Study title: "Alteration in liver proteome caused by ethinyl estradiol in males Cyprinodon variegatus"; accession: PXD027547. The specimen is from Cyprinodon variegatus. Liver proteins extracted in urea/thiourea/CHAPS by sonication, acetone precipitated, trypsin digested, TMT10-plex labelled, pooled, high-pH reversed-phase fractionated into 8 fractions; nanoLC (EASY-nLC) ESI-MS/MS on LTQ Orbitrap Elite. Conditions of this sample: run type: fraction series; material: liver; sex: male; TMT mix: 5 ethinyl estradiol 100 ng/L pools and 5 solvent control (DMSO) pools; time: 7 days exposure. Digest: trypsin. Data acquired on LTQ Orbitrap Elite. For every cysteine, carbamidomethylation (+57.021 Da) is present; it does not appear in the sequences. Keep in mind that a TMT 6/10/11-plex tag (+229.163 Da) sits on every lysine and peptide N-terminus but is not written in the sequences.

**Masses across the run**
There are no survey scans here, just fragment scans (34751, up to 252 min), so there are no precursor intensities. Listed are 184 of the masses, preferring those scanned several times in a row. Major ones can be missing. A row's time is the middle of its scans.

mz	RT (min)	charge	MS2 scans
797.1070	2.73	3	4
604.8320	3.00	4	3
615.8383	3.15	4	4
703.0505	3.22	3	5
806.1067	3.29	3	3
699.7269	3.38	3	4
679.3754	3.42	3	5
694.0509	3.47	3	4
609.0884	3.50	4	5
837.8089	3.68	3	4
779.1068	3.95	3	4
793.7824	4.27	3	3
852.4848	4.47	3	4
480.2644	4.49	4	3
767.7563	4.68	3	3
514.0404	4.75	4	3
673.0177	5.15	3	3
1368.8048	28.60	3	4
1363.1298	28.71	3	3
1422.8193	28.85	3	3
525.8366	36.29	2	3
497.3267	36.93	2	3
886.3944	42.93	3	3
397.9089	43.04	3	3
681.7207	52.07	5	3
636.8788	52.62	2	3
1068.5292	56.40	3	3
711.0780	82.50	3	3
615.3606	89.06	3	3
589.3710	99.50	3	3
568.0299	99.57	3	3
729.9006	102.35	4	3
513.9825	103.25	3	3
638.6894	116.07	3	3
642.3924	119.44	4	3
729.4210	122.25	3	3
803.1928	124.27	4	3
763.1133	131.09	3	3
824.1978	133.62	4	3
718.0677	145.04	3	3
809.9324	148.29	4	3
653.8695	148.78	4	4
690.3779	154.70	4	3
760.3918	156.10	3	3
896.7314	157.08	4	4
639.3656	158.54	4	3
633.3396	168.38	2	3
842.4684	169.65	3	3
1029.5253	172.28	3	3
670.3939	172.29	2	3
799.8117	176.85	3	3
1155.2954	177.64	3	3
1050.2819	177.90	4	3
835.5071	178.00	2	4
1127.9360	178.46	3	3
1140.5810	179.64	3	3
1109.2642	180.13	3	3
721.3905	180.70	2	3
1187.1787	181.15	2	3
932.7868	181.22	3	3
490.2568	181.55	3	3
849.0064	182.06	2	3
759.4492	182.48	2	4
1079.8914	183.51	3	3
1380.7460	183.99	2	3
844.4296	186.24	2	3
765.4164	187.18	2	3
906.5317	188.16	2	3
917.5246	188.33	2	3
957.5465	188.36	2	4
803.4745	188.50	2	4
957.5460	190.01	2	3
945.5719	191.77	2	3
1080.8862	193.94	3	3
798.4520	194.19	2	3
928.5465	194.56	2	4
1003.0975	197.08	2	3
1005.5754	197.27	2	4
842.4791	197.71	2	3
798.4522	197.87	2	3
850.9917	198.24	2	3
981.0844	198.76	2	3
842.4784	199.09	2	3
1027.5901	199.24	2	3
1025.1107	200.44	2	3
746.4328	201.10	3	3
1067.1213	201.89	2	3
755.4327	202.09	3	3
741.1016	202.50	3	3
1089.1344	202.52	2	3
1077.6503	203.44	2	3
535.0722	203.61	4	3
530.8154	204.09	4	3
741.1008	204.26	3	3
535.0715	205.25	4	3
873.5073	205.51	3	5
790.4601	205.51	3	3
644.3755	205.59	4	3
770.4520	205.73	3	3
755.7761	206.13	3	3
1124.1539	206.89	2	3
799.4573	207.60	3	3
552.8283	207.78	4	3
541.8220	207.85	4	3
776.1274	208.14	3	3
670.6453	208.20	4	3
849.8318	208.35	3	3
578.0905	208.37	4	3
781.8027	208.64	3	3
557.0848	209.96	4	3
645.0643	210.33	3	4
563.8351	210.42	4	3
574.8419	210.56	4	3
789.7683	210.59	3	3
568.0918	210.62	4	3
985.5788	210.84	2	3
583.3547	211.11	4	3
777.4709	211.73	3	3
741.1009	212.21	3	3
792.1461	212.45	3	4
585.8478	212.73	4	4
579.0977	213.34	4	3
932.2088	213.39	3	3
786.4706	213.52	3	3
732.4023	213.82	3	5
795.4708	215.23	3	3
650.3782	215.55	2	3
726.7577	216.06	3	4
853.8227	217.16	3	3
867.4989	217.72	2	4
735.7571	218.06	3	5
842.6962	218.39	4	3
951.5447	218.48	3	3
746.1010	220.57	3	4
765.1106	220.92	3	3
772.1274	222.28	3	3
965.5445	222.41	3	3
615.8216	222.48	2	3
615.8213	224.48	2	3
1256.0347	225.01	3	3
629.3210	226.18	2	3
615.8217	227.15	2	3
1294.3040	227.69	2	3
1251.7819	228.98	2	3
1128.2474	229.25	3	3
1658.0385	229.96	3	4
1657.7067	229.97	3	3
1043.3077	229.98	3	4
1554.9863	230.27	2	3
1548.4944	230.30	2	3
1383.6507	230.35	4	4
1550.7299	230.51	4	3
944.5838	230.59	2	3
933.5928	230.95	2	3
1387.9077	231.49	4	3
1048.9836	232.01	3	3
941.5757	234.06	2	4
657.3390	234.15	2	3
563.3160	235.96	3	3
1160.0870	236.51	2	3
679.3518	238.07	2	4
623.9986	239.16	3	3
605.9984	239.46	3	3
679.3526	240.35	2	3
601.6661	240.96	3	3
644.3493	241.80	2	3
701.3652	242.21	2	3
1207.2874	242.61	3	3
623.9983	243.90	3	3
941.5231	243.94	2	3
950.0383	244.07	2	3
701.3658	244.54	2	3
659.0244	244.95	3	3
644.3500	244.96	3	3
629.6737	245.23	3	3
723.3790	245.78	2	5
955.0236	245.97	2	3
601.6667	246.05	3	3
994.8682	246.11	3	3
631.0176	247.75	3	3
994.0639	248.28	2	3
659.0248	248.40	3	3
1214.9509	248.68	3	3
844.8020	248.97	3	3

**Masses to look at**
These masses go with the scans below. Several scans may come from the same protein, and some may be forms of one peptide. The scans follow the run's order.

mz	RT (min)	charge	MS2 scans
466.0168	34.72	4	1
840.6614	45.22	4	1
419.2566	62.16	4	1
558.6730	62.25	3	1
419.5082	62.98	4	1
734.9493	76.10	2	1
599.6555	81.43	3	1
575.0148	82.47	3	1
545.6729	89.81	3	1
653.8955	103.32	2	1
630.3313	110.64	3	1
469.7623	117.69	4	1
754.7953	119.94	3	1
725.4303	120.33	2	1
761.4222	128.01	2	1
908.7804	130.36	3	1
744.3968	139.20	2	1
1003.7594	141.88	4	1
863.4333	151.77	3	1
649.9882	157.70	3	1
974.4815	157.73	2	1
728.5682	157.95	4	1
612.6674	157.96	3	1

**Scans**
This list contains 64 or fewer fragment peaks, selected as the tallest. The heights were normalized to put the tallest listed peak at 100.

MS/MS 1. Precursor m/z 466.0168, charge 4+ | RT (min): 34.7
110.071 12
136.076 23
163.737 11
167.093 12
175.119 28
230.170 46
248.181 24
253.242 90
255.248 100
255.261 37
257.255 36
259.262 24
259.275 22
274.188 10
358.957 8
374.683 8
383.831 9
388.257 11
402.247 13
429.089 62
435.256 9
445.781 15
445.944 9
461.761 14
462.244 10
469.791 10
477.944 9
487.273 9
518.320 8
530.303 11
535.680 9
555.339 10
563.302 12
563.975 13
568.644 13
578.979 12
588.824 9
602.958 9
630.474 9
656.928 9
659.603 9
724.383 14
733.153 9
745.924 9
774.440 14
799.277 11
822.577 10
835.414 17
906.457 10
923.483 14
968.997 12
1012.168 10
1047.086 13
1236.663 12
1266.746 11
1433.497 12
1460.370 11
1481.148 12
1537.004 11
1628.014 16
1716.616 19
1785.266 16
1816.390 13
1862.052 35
Peak assignments: none made
Ranked matches: no reliable match

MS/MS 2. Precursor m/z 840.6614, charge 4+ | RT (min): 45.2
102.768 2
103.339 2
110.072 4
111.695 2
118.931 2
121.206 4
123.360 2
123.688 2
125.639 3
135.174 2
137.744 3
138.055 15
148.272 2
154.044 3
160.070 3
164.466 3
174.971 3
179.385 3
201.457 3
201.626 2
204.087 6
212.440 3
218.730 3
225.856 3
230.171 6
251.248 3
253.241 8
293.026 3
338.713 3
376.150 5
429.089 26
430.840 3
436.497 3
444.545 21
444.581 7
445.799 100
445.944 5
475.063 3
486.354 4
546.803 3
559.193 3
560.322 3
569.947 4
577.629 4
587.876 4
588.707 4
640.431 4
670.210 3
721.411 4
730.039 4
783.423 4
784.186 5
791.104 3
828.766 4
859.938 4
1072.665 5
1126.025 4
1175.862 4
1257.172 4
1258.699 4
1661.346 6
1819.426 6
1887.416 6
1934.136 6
Peak assignments: none made
Ranked matches: none found

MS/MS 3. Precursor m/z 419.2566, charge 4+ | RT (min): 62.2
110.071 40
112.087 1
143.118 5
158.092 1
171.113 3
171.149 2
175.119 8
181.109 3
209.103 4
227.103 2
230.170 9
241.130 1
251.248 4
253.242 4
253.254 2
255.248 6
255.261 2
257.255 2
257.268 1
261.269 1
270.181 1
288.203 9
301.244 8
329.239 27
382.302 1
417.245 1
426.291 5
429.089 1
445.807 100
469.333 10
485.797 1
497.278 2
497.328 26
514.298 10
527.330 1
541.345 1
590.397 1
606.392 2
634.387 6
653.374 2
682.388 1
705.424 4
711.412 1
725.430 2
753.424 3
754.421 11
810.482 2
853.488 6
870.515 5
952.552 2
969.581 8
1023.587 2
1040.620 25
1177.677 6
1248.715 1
Peak assignments: 175.119 [y1 +R]; 288.203 [y2 +I]; 417.245 [y3 +E]; 514.298 [y4 +P]; 870.515 [y7 +VTR]; 969.581 [y8 +V]; 1040.620 [y9 +A]; 1177.677 [y10 +H]; 1248.715 [y11 +A]; 329.239 [b1 +V]; 426.291 [b2 +P]; 497.328 [b3 +A]; 634.387 [b4 +H]; 705.424 [b5 +A]; 158.092 [y1-17]; 653.374 [y5-17]; 754.421 [y6-17]; 853.488 [y7-17]; 952.552 [y8-17]; 1023.587 [y9-17]; 301.244 [a1]; 469.333 [a3]; 606.392 [a4]; 143.118 [internal AV-28]; 171.113 [internal AV]; 181.109 [internal AH-28]; 209.103 [internal AH]; 227.103 [internal PE]; 270.181 [internal AVV]; 110.071 [Imm-H]; 112.087 [Imm-R-17]; 230.170 [whole tag]
Ranked matches:
  VPAHAVVTRPEIR - 99%
Protein: Serotransferrin (A0A3Q2DRA0)

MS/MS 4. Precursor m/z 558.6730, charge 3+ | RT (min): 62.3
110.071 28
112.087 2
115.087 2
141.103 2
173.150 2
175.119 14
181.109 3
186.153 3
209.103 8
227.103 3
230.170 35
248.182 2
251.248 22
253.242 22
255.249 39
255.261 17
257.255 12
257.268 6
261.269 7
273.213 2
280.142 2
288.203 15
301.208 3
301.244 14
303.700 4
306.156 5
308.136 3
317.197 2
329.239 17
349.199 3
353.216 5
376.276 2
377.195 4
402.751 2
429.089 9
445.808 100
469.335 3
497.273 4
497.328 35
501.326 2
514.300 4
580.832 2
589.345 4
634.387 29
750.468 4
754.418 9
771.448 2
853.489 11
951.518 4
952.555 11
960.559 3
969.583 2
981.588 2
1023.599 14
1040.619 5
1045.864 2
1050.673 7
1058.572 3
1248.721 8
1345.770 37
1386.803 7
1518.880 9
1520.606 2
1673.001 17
Same neutral mass as scan 3, at another charge and at about the same time. Recurring here: that scan's b3, b4, y1, y2, y4, y8, y9 and y11.
Peak assignments: 175.119 [y1 +R]; 288.203 [y2 +I]; 514.300 [y4 +PE]; 771.448 [y6 +TR]; 969.583 [y8 +VV]; 1040.619 [y9 +A]; 589.345 [y10^2 +H]; 1248.721 [y11 +A]; 1345.770 [y12 +P]; 329.239 [b1 +V]; 497.328 [b3 +PA]; 634.387 [b4 +H]; 353.216 [b5^2 +A]; 402.751 [b6^2 +V]; 1386.803 [b11]; 497.273 [y4-17]; 754.418 [y6-17]; 853.489 [y7-17]; 952.555 [y8-17]; 1023.599 [y9-17]; 580.832 [y10-17^2]; 301.244 [a1]; 469.335 [a3]; 181.109 [internal AH-28]; 209.103 [internal AH]; 227.103 [internal PE]; 280.142 [internal AHA]; 306.156 [internal PAH]; 377.195 [internal PAHA]; 110.071 [Imm-H]; 112.087 [Imm-R-17]; 230.170 [whole tag]
Ranked matches:
  VPAHAVVTRPEIR - 99%
Protein: Serotransferrin (A0A3Q2DRA0)

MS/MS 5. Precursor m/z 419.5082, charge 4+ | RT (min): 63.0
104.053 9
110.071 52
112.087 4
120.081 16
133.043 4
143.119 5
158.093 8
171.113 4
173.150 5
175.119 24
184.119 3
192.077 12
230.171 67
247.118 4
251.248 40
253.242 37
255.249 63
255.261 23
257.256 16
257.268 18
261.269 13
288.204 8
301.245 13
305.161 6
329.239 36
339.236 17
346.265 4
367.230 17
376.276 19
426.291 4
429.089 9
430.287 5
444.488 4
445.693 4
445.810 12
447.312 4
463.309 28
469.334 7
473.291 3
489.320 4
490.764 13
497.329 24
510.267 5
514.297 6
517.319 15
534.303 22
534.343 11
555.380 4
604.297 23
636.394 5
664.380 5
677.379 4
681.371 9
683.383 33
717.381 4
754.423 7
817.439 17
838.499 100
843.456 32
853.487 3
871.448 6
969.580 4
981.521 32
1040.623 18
Peak assignments: 175.119 [y1 +R]; 288.204 [y2 +I]; 514.297 [y4 +PE]; 969.580 [y8]; 1040.623 [y9 +A]; 329.239 [b1 +V]; 426.291 [b2 +P]; 497.329 [b3 +A]; 158.093 [y1-17]; 754.423 [y6-17]; 853.487 [y7-17]; 664.380 [y12-18^2]; 301.245 [a1]; 469.334 [a3]; 110.071 [Imm-H]; 112.087 [Imm-R-17]; 230.171 [whole tag]
Ranked matches:
  VPAHAVVTRPEIR as its M+1 isotope - 99%
Protein: Serotransferrin (A0A3Q2DRA0)

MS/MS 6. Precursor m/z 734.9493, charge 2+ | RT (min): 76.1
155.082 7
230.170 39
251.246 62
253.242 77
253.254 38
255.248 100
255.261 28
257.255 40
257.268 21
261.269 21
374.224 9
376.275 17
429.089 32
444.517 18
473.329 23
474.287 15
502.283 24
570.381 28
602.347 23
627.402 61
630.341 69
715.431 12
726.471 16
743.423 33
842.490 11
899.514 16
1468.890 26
Peak assignments: 376.275 [y1 +K]; 473.329 [y2 +P]; 570.381 [y3 +P]; 627.402 [y4 +G]; 726.471 [y5 +V]; 374.224 [b2 +SG]; 502.283 [b3 +Q]; 630.341 [b4 +Q]; 743.423 [b5 +I]; 842.490 [b6 +V]; 899.514 [b7 +G]; 474.287 [a3]; 602.347 [a4]; 715.431 [a5]; 1468.890 [parent]; 230.170 [whole tag]
Ranked matches:
  SGQQIVGPPK - 99%
Protein: NSFL1 cofactor p47 (A0A3Q2E0T4)

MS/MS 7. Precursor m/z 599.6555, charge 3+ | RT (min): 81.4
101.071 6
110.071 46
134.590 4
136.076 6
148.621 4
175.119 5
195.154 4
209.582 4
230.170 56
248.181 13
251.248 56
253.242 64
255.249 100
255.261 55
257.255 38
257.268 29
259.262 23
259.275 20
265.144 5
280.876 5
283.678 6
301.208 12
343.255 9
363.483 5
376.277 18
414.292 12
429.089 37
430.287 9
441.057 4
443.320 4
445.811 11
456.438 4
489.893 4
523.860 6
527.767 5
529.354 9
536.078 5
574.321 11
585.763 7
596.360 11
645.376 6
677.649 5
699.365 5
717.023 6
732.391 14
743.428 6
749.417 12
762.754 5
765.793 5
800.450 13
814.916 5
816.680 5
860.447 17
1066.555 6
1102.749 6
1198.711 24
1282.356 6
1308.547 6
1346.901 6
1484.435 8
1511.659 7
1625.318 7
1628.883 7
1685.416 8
Peak assignments: 376.277 [y1 +K]; 596.360 [y3 +GY]; 743.428 [y4 +F]; 800.450 [y5 +G]; 301.208 [b1 +A]; 414.292 [b2 +L]; 574.321 [b3 +C]; 732.391 [b5 +TG]; 860.447 [b6 +Q]; 527.767 [b8^2 +HG]; 101.071 [Imm-Q]; 110.071 [Imm-H]; 136.076 [Imm-Y]; 230.170 [whole tag]
Ranked matches:
  ALCTGQHGFGYK - 99%
Protein: Peptidyl-prolyl cis-trans isomerase (A0A3Q2DJI5)

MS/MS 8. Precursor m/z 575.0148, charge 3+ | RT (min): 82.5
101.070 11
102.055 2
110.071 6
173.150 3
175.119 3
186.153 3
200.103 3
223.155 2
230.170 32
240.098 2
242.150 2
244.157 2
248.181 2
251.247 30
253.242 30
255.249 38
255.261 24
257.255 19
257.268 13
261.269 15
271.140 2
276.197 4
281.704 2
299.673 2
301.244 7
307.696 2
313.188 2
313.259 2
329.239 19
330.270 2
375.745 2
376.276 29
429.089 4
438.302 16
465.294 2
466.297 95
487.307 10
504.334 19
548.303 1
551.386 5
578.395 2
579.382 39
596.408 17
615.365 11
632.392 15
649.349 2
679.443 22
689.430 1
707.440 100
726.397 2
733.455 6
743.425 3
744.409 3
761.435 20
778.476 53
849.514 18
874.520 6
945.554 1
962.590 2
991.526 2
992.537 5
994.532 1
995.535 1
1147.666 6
Peak assignments: 376.276 [y1 +K]; 504.334 [y2 +Q]; 632.392 [y3 +Q]; 761.435 [y4 +E]; 874.520 [y5 +L]; 945.554 [y6 +A]; 329.239 [b1 +V]; 466.297 [b2 +H]; 579.382 [b3 +I]; 707.440 [b4 +Q]; 778.476 [b5 +A]; 849.514 [b6 +A]; 962.590 [b7 +L]; 487.307 [y2-17]; 244.157 [y2-17^2]; 615.365 [y3-17]; 743.425 [y4-18]; 744.409 [y4-17]; 689.430 [b4-18]; 301.244 [a1]; 438.302 [a2]; 551.386 [a3]; 679.443 [a4]; 200.103 [internal QA]; 242.150 [internal IQ]; 271.140 [internal QAA]; 313.188 [internal IQA]; 101.070 [Imm-Q]; 102.055 [Imm-E]; 110.071 [Imm-H]; 230.170 [whole tag]
Ranked matches:
  VHIQAALEQQK - 99%
Protein: MICOS complex subunit MIC60 (A0A3Q2DCU4)

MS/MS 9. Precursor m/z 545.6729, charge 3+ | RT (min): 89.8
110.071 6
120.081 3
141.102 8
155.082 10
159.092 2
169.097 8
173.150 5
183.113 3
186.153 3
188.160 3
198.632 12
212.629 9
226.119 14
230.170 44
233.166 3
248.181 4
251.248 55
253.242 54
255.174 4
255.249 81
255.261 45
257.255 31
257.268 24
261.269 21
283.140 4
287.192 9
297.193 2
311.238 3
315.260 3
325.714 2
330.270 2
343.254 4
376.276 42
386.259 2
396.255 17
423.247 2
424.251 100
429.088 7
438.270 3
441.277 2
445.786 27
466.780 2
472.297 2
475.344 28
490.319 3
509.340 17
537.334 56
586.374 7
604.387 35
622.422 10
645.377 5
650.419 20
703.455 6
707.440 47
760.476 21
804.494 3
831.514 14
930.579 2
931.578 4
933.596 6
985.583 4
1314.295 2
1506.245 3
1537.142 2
Peak assignments: 376.276 [y1 +K]; 475.344 [y2 +V]; 604.387 [y3 +E]; 703.455 [y4 +V]; 760.476 [y5 +G]; 831.514 [y6 +A]; 985.583 [y8 +GP]; 287.192 [b1 +G]; 424.251 [b2 +H]; 212.629 [b2^2]; 537.334 [b3 +L]; 650.419 [b4 +L]; 325.714 [b4^2]; 707.440 [b5 +G]; 804.494 [b6 +P]; 438.270 [b7^2 +A]; 466.780 [b8^2 +G]; 586.374 [y3-18]; 396.255 [a2]; 509.340 [a3]; 622.422 [a4]; 141.102 [internal PA-28]; 155.082 [internal GP]; 169.097 [internal PA]; 226.119 [internal GPA]; 283.140 [internal GPAG]; 110.071 [Imm-H]; 230.170 [whole tag]
Ranked matches:
  GHLLGPAGVEVK - 99%
Protein: Nodal modulator (A0A3Q2EG50)

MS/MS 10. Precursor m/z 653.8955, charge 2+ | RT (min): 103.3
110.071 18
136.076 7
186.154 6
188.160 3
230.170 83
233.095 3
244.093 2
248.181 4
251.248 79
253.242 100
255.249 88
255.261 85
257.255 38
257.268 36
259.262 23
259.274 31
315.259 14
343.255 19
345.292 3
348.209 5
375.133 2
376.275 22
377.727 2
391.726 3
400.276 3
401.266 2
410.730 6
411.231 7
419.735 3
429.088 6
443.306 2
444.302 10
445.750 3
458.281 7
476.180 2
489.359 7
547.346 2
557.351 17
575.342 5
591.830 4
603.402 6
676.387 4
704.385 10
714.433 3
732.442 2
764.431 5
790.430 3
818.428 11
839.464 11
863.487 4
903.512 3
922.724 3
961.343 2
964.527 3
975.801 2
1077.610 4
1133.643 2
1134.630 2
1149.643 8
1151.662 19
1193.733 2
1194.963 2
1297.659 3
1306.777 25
Peak assignments: 376.275 [y1 +K]; 489.359 [y2 +I]; 603.402 [y3 +N]; 732.442 [y4 +E]; 863.487 [y5 +M]; 964.527 [y6 +T]; 343.255 [b1 +L]; 444.302 [b2 +T]; 575.342 [b3 +M]; 704.385 [b4 +E]; 818.428 [b5 +N]; 714.433 [y4-18]; 315.259 [a1]; 547.346 [a3]; 676.387 [a4]; 790.430 [a5]; 1306.777 [parent]; 230.170 [whole tag]
Ranked matches:
  LTMENIK - 90%
Protein: Glucose-6-phosphate 1-dehydrogenase (A0A3Q2GRN3)

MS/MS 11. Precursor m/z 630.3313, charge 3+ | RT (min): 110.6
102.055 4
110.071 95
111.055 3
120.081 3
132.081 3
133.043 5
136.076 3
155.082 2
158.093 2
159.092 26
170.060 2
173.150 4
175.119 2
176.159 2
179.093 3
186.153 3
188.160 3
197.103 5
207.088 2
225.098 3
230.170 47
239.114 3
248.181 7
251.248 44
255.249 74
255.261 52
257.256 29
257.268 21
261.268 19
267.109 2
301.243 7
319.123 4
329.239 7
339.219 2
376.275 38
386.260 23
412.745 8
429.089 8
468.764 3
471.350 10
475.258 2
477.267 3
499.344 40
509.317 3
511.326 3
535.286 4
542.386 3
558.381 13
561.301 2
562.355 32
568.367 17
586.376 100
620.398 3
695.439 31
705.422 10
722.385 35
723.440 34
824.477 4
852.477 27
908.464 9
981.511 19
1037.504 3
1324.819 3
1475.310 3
Peak assignments: 376.275 [y1 +K]; 562.355 [y2 +W]; 722.385 [y3 +C]; 908.464 [y4 +W]; 1037.504 [y5 +E]; 329.239 [b1 +V]; 386.260 [b2 +G]; 499.344 [b3 +I]; 586.376 [b4 +S]; 723.440 [b5 +H]; 852.477 [b6 +E]; 981.511 [b7 +E]; 568.367 [b4-18]; 705.422 [b5-18]; 301.243 [a1]; 471.350 [a3]; 558.381 [a4]; 695.439 [a5]; 824.477 [a6]; 197.103 [internal SH-28]; 207.088 [internal SH-18]; 225.098 [internal SH]; 239.114 [internal HE-28]; 267.109 [internal HE]; 102.055 [Imm-E]; 110.071 [Imm-H]; 133.043 [Imm-C(cam)]; 159.092 [Imm-W]; 230.170 [whole tag]
Ranked matches:
  VGISHEEWCWK - 99%
Protein: Nodal modulator (A0A3Q2EG50)

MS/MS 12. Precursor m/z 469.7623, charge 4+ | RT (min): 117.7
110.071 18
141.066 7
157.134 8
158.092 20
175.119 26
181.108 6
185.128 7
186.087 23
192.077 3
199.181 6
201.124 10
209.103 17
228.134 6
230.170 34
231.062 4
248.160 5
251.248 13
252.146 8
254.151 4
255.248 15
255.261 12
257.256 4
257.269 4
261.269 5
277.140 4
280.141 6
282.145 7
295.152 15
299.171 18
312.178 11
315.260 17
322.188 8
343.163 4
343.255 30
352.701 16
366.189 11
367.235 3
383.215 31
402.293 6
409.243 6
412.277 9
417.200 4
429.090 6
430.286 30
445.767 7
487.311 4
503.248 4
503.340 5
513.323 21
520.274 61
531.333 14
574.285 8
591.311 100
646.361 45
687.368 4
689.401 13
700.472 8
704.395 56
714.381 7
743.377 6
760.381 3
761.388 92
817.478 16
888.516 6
Peak assignments: 175.119 [y1 +R]; 312.178 [y2 +H]; 383.215 [y3 +A]; 520.274 [y4 +H]; 591.311 [y5 +A]; 704.395 [y6 +I]; 352.701 [y6^2]; 817.478 [y7 +L]; 409.243 [y7^2]; 888.516 [y8 +A]; 343.255 [b1 +L]; 430.286 [b2 +S]; 531.333 [b3 +T]; 646.361 [b4 +D]; 761.388 [b5 +D]; 158.092 [y1-17]; 295.152 [y2-17]; 366.189 [y3-17]; 503.248 [y4-17]; 574.285 [y5-17]; 687.368 [y6-17]; 412.277 [b2-18]; 513.323 [b3-18]; 743.377 [b5-18]; 315.260 [a1]; 402.293 [a2]; 503.340 [a3]; 157.134 [internal AL-28]; 181.108 [internal AH-28]; 185.128 [internal AL]; 186.087 [internal NA]; 209.103 [internal AH]; 228.134 [internal LN]; 231.062 [internal DD]; 280.141 [internal AHA]; 299.171 [internal LNA]; 322.188 [internal IAH]; 343.163 [internal DLN]; 417.200 [internal AHAH]; 110.071 [Imm-H]; 230.170 [whole tag]
Ranked matches:
  LSTDDLNALIAHAHR - 99%
Protein: MICOS complex subunit MIC60 (A0A3Q2DCU4)

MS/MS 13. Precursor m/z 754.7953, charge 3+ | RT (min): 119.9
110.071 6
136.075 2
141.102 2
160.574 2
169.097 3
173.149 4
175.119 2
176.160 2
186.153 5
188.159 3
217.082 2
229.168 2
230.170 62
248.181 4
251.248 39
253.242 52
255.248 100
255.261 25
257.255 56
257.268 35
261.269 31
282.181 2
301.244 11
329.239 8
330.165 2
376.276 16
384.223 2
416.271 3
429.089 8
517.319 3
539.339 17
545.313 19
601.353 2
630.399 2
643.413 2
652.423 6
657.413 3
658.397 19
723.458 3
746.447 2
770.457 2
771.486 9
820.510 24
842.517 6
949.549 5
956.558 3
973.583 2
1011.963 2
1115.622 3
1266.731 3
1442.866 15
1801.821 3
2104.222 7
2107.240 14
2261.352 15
Peak assignments: 376.276 [y1 +K]; 539.339 [y2 +Y]; 652.423 [y3 +I]; 723.458 [y4 +A]; 820.510 [y5 +P]; 949.549 [y6 +E]; 746.447 [y9^2 +ANK]; 329.239 [b1 +V]; 416.271 [b2 +S]; 545.313 [b3 +E]; 658.397 [b4 +I]; 771.486 [b5 +I]; 842.517 [b6 +A]; 956.558 [b7 +N]; 657.413 [b8^2 +K]; 1442.866 [b9 +E]; 770.457 [b10^2 +P]; 301.244 [a1]; 517.319 [a3]; 630.399 [a4]; 282.181 [internal PAI]; 330.165 [internal SEI]; 601.353 [internal NKE]; 136.075 [Imm-Y]; 230.170 [whole tag]
Ranked matches:
  VSEIIANKEPAIYK - 99%
Protein: long-chain-fatty-acid--CoA ligase (A0A3Q2E8K7)

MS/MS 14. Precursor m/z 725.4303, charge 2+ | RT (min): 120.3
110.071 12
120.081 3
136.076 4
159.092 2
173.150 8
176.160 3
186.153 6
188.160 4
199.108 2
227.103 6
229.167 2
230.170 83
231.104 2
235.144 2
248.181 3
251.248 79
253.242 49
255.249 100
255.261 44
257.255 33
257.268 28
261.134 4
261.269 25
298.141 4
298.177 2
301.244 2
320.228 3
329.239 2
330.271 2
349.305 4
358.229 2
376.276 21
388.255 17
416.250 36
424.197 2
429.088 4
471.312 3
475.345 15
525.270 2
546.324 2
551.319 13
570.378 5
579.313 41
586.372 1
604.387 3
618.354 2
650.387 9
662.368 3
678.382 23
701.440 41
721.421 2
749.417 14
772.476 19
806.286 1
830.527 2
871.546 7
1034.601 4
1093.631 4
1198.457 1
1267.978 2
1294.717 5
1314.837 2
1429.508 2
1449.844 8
Peak assignments: 376.276 [y1 +K]; 475.345 [y2 +V]; 604.387 [y3 +E]; 701.440 [y4 +P]; 772.476 [y5 +A]; 871.546 [y6 +V]; 1034.601 [y7 +Y]; 416.250 [b1 +W]; 579.313 [b2 +Y]; 678.382 [b3 +V]; 749.417 [b4 +A]; 586.372 [y3-18]; 388.255 [a1]; 551.319 [a2]; 650.387 [a3]; 721.421 [a4]; 1449.844 [parent]; 298.141 [internal APE]; 136.076 [Imm-Y]; 159.092 [Imm-W]; 230.170 [whole tag]
Ranked matches:
  WYVAPEVK - 99%
Protein: Uncharacterized protein (A0A3Q2CF87)

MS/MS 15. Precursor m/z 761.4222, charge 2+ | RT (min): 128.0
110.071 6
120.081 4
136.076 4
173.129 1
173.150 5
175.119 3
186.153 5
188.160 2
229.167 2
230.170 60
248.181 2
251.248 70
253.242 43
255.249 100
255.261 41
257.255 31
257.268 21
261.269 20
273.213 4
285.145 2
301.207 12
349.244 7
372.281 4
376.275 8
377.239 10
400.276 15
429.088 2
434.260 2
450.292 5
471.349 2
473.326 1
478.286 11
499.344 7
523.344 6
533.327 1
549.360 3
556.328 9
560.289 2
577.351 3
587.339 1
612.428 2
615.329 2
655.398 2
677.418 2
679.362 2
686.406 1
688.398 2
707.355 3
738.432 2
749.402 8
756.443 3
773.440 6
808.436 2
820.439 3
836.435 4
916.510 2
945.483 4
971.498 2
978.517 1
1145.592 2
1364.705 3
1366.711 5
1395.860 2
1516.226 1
Peak assignments: 376.275 [y1 +K]; 523.344 [y2 +F]; 686.406 [y3 +Y]; 773.440 [y4 +S]; 945.483 [y6 +GD]; 377.239 [b1 +F]; 478.286 [b2 +T]; 577.351 [b3 +V]; 749.402 [b5 +GD]; 836.435 [b6 +S]; 349.244 [a1]; 450.292 [a2]; 549.360 [a3]; 808.436 [a6]; 120.081 [Imm-F]; 136.076 [Imm-Y]; 230.170 [whole tag]
Ranked matches:
  FTVGDSYFK - 90%
Protein: Uncharacterized protein (A0A3Q2CF87)

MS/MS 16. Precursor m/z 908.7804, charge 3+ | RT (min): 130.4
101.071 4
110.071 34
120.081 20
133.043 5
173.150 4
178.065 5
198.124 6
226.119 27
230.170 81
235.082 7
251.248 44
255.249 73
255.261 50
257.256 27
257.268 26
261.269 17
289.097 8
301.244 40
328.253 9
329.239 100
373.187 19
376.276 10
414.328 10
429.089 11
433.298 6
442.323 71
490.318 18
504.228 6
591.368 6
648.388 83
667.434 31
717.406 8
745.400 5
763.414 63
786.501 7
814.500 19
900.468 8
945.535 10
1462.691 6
Peak assignments: 376.276 [y1 +K]; 433.298 [y2 +G]; 490.318 [y3 +G]; 591.368 [y4 +T]; 648.388 [y5 +G]; 763.414 [y6 +N(+0.98)]; 900.468 [y7 +H]; 329.239 [b1 +V]; 442.323 [b2 +I]; 667.434 [b4 +PQ]; 814.500 [b5 +F]; 945.535 [b6 +M]; 1462.691 [b11]; 745.400 [y6-18]; 301.244 [a1]; 414.328 [a2]; 786.501 [a5]; 198.124 [internal PQ-28]; 226.119 [internal PQ]; 289.097 [internal CQ]; 373.187 [internal PQF]; 504.228 [internal PQFM]; 101.071 [Imm-Q]; 110.071 [Imm-H]; 120.081 [Imm-F]; 133.043 [Imm-C(cam)]; 230.170 [whole tag]
Ranked matches:
  VIPQFMCQGGDFTNHN(+0.98)GTGGK - 90%
Protein: Peptidyl-prolyl cis-trans isomerase (A0A3Q2DJI5)

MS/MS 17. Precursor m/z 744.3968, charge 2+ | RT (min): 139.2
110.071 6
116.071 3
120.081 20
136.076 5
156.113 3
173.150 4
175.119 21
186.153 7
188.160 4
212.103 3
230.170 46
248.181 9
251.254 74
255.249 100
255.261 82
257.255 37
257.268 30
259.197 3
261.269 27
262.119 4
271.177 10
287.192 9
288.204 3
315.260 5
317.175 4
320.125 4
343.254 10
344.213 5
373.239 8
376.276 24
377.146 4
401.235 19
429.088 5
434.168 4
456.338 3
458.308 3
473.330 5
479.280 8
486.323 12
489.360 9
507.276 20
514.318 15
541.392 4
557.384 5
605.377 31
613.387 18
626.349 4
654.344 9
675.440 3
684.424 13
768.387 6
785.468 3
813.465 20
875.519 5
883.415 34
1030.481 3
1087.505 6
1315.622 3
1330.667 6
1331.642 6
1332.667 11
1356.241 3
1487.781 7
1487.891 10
Peak assignments: 175.119 [y1 +R]; 288.204 [y2 +I]; 458.308 [y4 +GI]; 605.377 [y5 +F]; 287.192 [b1 +G]; 344.213 [b2 +G]; 507.276 [b3 +Y]; 654.344 [b4 +F]; 768.387 [b5 +N]; 883.415 [b6 +D]; 1030.481 [b7 +F]; 1087.505 [b8 +G]; 271.177 [y2-17]; 259.197 [a1]; 479.280 [a3]; 626.349 [a4]; 1487.781 [parent]; 320.125 [internal DFG]; 377.146 [internal FND]; 434.168 [internal NDFG]; 120.081 [Imm-F]; 136.076 [Imm-Y]; 230.170 [whole tag]
Ranked matches:
  GGYFNDFGIIR - 99%
Protein: Glucose-6-phosphate 1-dehydrogenase (A0A3Q2GRN3)

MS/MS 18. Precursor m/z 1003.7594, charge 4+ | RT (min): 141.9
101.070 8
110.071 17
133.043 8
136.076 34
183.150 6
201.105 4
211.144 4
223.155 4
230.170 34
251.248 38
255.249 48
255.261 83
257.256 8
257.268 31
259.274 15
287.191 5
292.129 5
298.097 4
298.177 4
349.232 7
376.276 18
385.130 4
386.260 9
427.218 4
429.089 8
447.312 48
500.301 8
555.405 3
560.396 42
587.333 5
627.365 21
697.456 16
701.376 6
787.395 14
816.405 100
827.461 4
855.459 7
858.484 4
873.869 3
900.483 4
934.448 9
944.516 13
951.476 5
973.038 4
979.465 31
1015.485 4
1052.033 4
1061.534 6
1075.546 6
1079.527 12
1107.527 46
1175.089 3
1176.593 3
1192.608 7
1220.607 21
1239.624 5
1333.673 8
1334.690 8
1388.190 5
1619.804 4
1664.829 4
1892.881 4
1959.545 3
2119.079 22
Peak assignments: 376.276 [y1 +K]; 447.312 [y2 +A]; 560.396 [y3 +L]; 697.456 [y4 +H]; 349.232 [y4^2]; 944.516 [y6 +SC]; 1664.829 [y12]; 287.191 [b1 +G]; 386.260 [b2 +V]; 500.301 [b3 +N]; 587.333 [b4 +S]; 701.376 [b5 +N]; 816.405 [b6 +D]; 979.465 [b7 +Y]; 1107.527 [b8 +Q]; 1220.607 [b9 +L]; 1388.190 [y20-17^2]; 1052.033 [b15-17^2]; 951.476 [a7]; 1079.527 [a8]; 1192.608 [a9]; 183.150 [internal PL-28]; 211.144 [internal PL]; 292.129 [internal YQ]; 298.097 [internal CH]; 298.177 [internal PLS]; 385.130 [internal SCH]; 427.218 [internal PLSE]; 627.365 [internal PGKD]; 855.459 [internal PGKDPM]; 101.070 [Imm-Q]; 110.071 [Imm-H]; 133.043 [Imm-C(cam)]; 136.076 [Imm-Y]; 230.170 [whole tag]
Ranked matches:
  GVNSNDYQLICPGKDPMPLSEYMSCHLAK - 99%
Protein: Serotransferrin (A0A3Q2DRA0)

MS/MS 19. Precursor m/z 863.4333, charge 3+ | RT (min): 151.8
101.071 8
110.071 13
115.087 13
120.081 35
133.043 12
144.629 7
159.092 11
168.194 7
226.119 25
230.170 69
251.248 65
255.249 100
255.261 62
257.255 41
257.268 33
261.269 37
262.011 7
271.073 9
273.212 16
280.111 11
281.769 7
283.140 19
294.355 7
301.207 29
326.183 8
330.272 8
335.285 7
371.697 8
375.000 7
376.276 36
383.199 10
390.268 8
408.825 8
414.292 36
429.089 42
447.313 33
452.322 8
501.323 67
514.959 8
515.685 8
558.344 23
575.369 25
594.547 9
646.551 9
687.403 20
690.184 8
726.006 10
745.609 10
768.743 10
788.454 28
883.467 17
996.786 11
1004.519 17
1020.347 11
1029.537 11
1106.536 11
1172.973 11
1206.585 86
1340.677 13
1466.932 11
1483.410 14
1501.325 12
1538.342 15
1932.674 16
Peak assignments: 376.276 [y1 +K]; 447.313 [y2 +A]; 575.369 [y3 +Q]; 1029.537 [y6 +FCF]; 301.207 [b1 +A]; 414.292 [b2 +L]; 501.323 [b3 +S]; 687.403 [b4 +W]; 788.454 [b5 +T]; 1004.519 [b7 +TD]; 1206.585 [b9 +SD]; 558.344 [y3-17]; 273.212 [a1]; 283.140 [internal PQG]; 101.071 [Imm-Q]; 120.081 [Imm-F]; 133.043 [Imm-C(cam)]; 159.092 [Imm-W]; 230.170 [whole tag]
Ranked matches:
  ALSWTTDSDPQGAFCFQAK - 99%
Protein: Nodal modulator (A0A3Q2EG50)

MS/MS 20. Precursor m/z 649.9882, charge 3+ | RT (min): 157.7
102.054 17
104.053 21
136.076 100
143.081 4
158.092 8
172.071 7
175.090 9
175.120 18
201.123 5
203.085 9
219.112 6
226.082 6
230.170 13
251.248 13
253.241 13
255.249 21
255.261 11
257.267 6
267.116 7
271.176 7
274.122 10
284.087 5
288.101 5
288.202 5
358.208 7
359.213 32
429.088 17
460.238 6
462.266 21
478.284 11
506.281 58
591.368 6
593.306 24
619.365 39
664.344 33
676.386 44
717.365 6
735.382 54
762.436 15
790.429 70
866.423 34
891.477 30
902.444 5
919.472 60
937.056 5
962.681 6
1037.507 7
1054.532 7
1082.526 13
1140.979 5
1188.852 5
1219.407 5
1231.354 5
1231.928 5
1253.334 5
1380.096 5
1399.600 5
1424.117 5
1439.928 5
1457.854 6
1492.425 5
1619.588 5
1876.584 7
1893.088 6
Peak assignments: 175.120 [y1 +R]; 288.202 [y2 +L]; 462.266 [y4 +SS]; 593.306 [y5 +M]; 664.344 [y6 +A]; 735.382 [y7 +A]; 866.423 [y8 +M]; 359.213 [b1 +E]; 506.281 [b2 +F]; 619.365 [b3 +L]; 676.386 [b4 +G]; 790.429 [b5 +N]; 919.472 [b6 +E]; 1082.526 [b7 +Y]; 158.092 [y1-17]; 271.176 [y2-17]; 358.208 [y3-17]; 717.365 [y7-18]; 902.444 [b6-17]; 478.284 [a2]; 591.368 [a3]; 762.436 [a5]; 891.477 [a6]; 143.081 [internal AA]; 172.071 [internal GN]; 175.090 [internal MA-28]; 201.123 [internal SL]; 203.085 [internal MA]; 274.122 [internal MAA]; 102.054 [Imm-E]; 104.053 [Imm-M]; 136.076 [Imm-Y]; 230.170 [whole tag]
Ranked matches:
  EFLGNEYMAAMSSLR - 99%
Protein: Serotransferrin (A0A3Q2DRA0)

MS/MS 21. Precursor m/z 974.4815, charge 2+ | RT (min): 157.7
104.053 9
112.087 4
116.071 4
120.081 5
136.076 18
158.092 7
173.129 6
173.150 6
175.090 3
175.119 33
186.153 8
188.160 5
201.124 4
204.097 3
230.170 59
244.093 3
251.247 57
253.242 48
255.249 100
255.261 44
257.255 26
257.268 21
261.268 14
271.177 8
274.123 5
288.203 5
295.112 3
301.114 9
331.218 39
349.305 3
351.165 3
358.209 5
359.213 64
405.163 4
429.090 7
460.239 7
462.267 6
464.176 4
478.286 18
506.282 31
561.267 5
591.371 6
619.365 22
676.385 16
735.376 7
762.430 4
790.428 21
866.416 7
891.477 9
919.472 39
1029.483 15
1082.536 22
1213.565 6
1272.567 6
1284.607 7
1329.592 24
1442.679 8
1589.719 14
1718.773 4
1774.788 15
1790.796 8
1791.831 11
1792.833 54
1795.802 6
Same neutral mass as scan 20, at another charge and at about the same time. The peaks in common include that scan's b5, b6, b7, y1, y2, y4, y7 and y8.
Peak assignments: 175.119 [y1 +R]; 288.203 [y2 +L]; 462.267 [y4 +SS]; 735.376 [y7 +AAM]; 866.416 [y8 +M]; 1029.483 [y9 +Y]; 1272.567 [y11 +NE]; 1329.592 [y12 +G]; 1442.679 [y13 +L]; 359.213 [b1 +E]; 506.282 [b2 +F]; 619.365 [b3 +L]; 676.385 [b4 +G]; 790.428 [b5 +N]; 919.472 [b6 +E]; 1082.536 [b7 +Y]; 1213.565 [b8 +M]; 1284.607 [b9 +A]; 158.092 [y1-17]; 271.177 [y2-17]; 358.209 [y3-17]; 331.218 [a1]; 478.286 [a2]; 591.371 [a3]; 762.430 [a5]; 891.477 [a6]; 173.129 [internal SL-28]; 201.124 [internal SL]; 244.093 [internal NE]; 274.123 [internal MAA]; 295.112 [internal YM]; 301.114 [internal GNE]; 405.163 [internal MAAM]; 464.176 [internal GNEY]; 104.053 [Imm-M]; 112.087 [Imm-R-17]; 120.081 [Imm-F]; 136.076 [Imm-Y]; 230.170 [whole tag]
Ranked matches:
  EFLGNEYMAAMSSLR - 99%
Protein: Serotransferrin (A0A3Q2DRA0)

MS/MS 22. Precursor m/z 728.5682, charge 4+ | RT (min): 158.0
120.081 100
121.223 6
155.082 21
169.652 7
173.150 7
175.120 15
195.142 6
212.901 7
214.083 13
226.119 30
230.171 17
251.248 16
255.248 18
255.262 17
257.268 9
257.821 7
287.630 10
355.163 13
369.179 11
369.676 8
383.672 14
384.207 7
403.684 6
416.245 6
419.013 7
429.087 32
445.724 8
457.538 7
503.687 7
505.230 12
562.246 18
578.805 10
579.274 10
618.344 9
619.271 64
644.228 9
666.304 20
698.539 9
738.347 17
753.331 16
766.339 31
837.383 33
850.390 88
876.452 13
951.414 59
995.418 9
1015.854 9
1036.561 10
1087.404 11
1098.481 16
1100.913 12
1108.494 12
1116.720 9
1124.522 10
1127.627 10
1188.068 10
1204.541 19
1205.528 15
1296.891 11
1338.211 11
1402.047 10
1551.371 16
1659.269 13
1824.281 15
Peak assignments: 175.120 [y1 +R]; 579.274 [y4 +PFC]; 666.304 [y5 +S]; 753.331 [y6 +S]; 850.390 [y7 +P]; 1204.541 [y11]; 505.230 [b2 +DC]; 619.271 [b3 +N]; 766.339 [b4 +F]; 837.383 [b5 +A]; 951.414 [b6 +N]; 1098.481 [b7 +F]; 562.246 [y4-17]; 738.347 [a4]; 155.082 [internal PG]; 226.119 [internal APG]; 355.163 [internal PGAE]; 369.179 [internal PSSP]; 120.081 [Imm-F]; 230.171 [whole tag]
Ranked matches:
  DCNFANFFSSGCAPGAEPSSPFCR - 99%
Protein: Serotransferrin (A0A3Q2DRA0)

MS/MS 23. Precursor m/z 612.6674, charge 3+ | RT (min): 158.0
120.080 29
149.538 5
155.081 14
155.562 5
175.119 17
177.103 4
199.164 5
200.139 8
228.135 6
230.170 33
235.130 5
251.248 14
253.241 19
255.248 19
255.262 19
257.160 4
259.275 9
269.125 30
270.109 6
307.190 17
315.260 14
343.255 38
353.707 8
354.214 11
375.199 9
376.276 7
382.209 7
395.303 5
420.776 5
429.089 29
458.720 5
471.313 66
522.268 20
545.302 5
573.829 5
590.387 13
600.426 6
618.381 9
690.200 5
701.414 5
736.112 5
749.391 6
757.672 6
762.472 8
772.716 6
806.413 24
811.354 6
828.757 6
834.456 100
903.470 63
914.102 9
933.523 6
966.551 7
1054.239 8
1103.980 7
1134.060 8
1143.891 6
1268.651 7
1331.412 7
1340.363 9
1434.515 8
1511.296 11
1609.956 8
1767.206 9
Peak assignments: 175.119 [y1 +R]; 375.199 [y3 +AE]; 522.268 [y4 +F]; 749.391 [y6 +NI]; 806.413 [y7 +G]; 903.470 [y8 +P]; 343.255 [b1 +L]; 471.313 [b2 +Q]; 618.381 [b3 +F]; 834.456 [b5 +TD]; 933.523 [b6 +V]; 701.414 [b4-18]; 315.260 [a1]; 590.387 [a3]; 155.081 [internal PG]; 200.139 [internal NI-28]; 228.135 [internal NI]; 269.125 [internal PGN]; 382.209 [internal PGNI]; 120.080 [Imm-F]; 230.170 [whole tag]
Ranked matches:
  LQFTDVPGNIFAER - 99%
Protein: Glucose-6-phosphate 1-dehydrogenase (A0A3Q2GRN3)

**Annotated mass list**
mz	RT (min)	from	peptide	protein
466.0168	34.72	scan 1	not assigned	-
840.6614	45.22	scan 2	not assigned	-
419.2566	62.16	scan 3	VPAHAVVTRPEIR	Serotransferrin (A0A3Q2DRA0)
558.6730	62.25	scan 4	VPAHAVVTRPEIR	Serotransferrin (A0A3Q2DRA0)
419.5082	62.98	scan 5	VPAHAVVTRPEIR as its M+1 isotope	Serotransferrin (A0A3Q2DRA0)
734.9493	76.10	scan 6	SGQQIVGPPK	NSFL1 cofactor p47 (A0A3Q2E0T4)
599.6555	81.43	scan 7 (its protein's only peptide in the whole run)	ALCTGQHGFGYK	Peptidyl-prolyl cis-trans isomerase (A0A3Q2DJI5) (rests on one peptide)
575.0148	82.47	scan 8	VHIQAALEQQK	MICOS complex subunit MIC60 (A0A3Q2DCU4)
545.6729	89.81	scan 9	GHLLGPAGVEVK	Nodal modulator (A0A3Q2EG50)
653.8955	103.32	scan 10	LTMENIK	Glucose-6-phosphate 1-dehydrogenase (A0A3Q2GRN3)
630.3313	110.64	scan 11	VGISHEEWCWK	Nodal modulator (A0A3Q2EG50)
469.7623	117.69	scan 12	LSTDDLNALIAHAHR	MICOS complex subunit MIC60 (A0A3Q2DCU4)
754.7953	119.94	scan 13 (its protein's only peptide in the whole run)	VSEIIANKEPAIYK	long-chain-fatty-acid--CoA ligase (A0A3Q2E8K7) (rests on one peptide)
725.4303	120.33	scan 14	WYVAPEVK	Uncharacterized protein (A0A3Q2CF87)
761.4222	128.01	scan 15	FTVGDSYFK	Uncharacterized protein (A0A3Q2CF87)
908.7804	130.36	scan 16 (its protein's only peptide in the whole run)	VIPQFMCQGGDFTNHN(+0.98)GTGGK	Peptidyl-prolyl cis-trans isomerase (A0A3Q2DJI5) (rests on one peptide)
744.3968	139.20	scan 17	GGYFNDFGIIR	Glucose-6-phosphate 1-dehydrogenase (A0A3Q2GRN3)
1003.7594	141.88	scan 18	GVNSNDYQLICPGKDPMPLSEYMSCHLAK	Serotransferrin (A0A3Q2DRA0)
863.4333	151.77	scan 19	ALSWTTDSDPQGAFCFQAK	Nodal modulator (A0A3Q2EG50)
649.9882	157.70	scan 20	EFLGNEYMAAMSSLR	Serotransferrin (A0A3Q2DRA0)
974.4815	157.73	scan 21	EFLGNEYMAAMSSLR	Serotransferrin (A0A3Q2DRA0)
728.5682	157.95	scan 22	DCNFANFFSSGCAPGAEPSSPFCR	Serotransferrin (A0A3Q2DRA0)
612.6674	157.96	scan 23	LQFTDVPGNIFAER	Glucose-6-phosphate 1-dehydrogenase (A0A3Q2GRN3)

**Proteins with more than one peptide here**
- Scans 3, 4, 5, 18, 20, 21 and 22: 4 peptides of Serotransferrin (A0A3Q2DRA0). These scans cover residues 475-498, 560-601 and 654-668 of its 689 residues.
- Scans 7 and 16: 2 peptides of Peptidyl-prolyl cis-trans isomerase (A0A3Q2DJI5). These scans cover residues 66-77 and 84-104 of its 193 residues.
- Scans 8 and 12: 2 peptides of MICOS complex subunit MIC60 (A0A3Q2DCU4). These scans cover residues 314-328 and 346-356 of its 674 residues.
- Scans 9, 11 and 19: 3 peptides of Nodal modulator (A0A3Q2EG50). These scans cover residues 136-147, 438-456 and 555-565 of its 1221 residues.
- Scans 10, 17 and 23: 3 peptides of Glucose-6-phosphate 1-dehydrogenase (A0A3Q2GRN3). These scans cover residues 88-94, 260-270 and 384-397 of its 528 residues.
- Scans 14 and 15: 2 peptides of Uncharacterized protein (A0A3Q2CF87). These scans cover residues 147-154 and 222-230 of its 387 residues.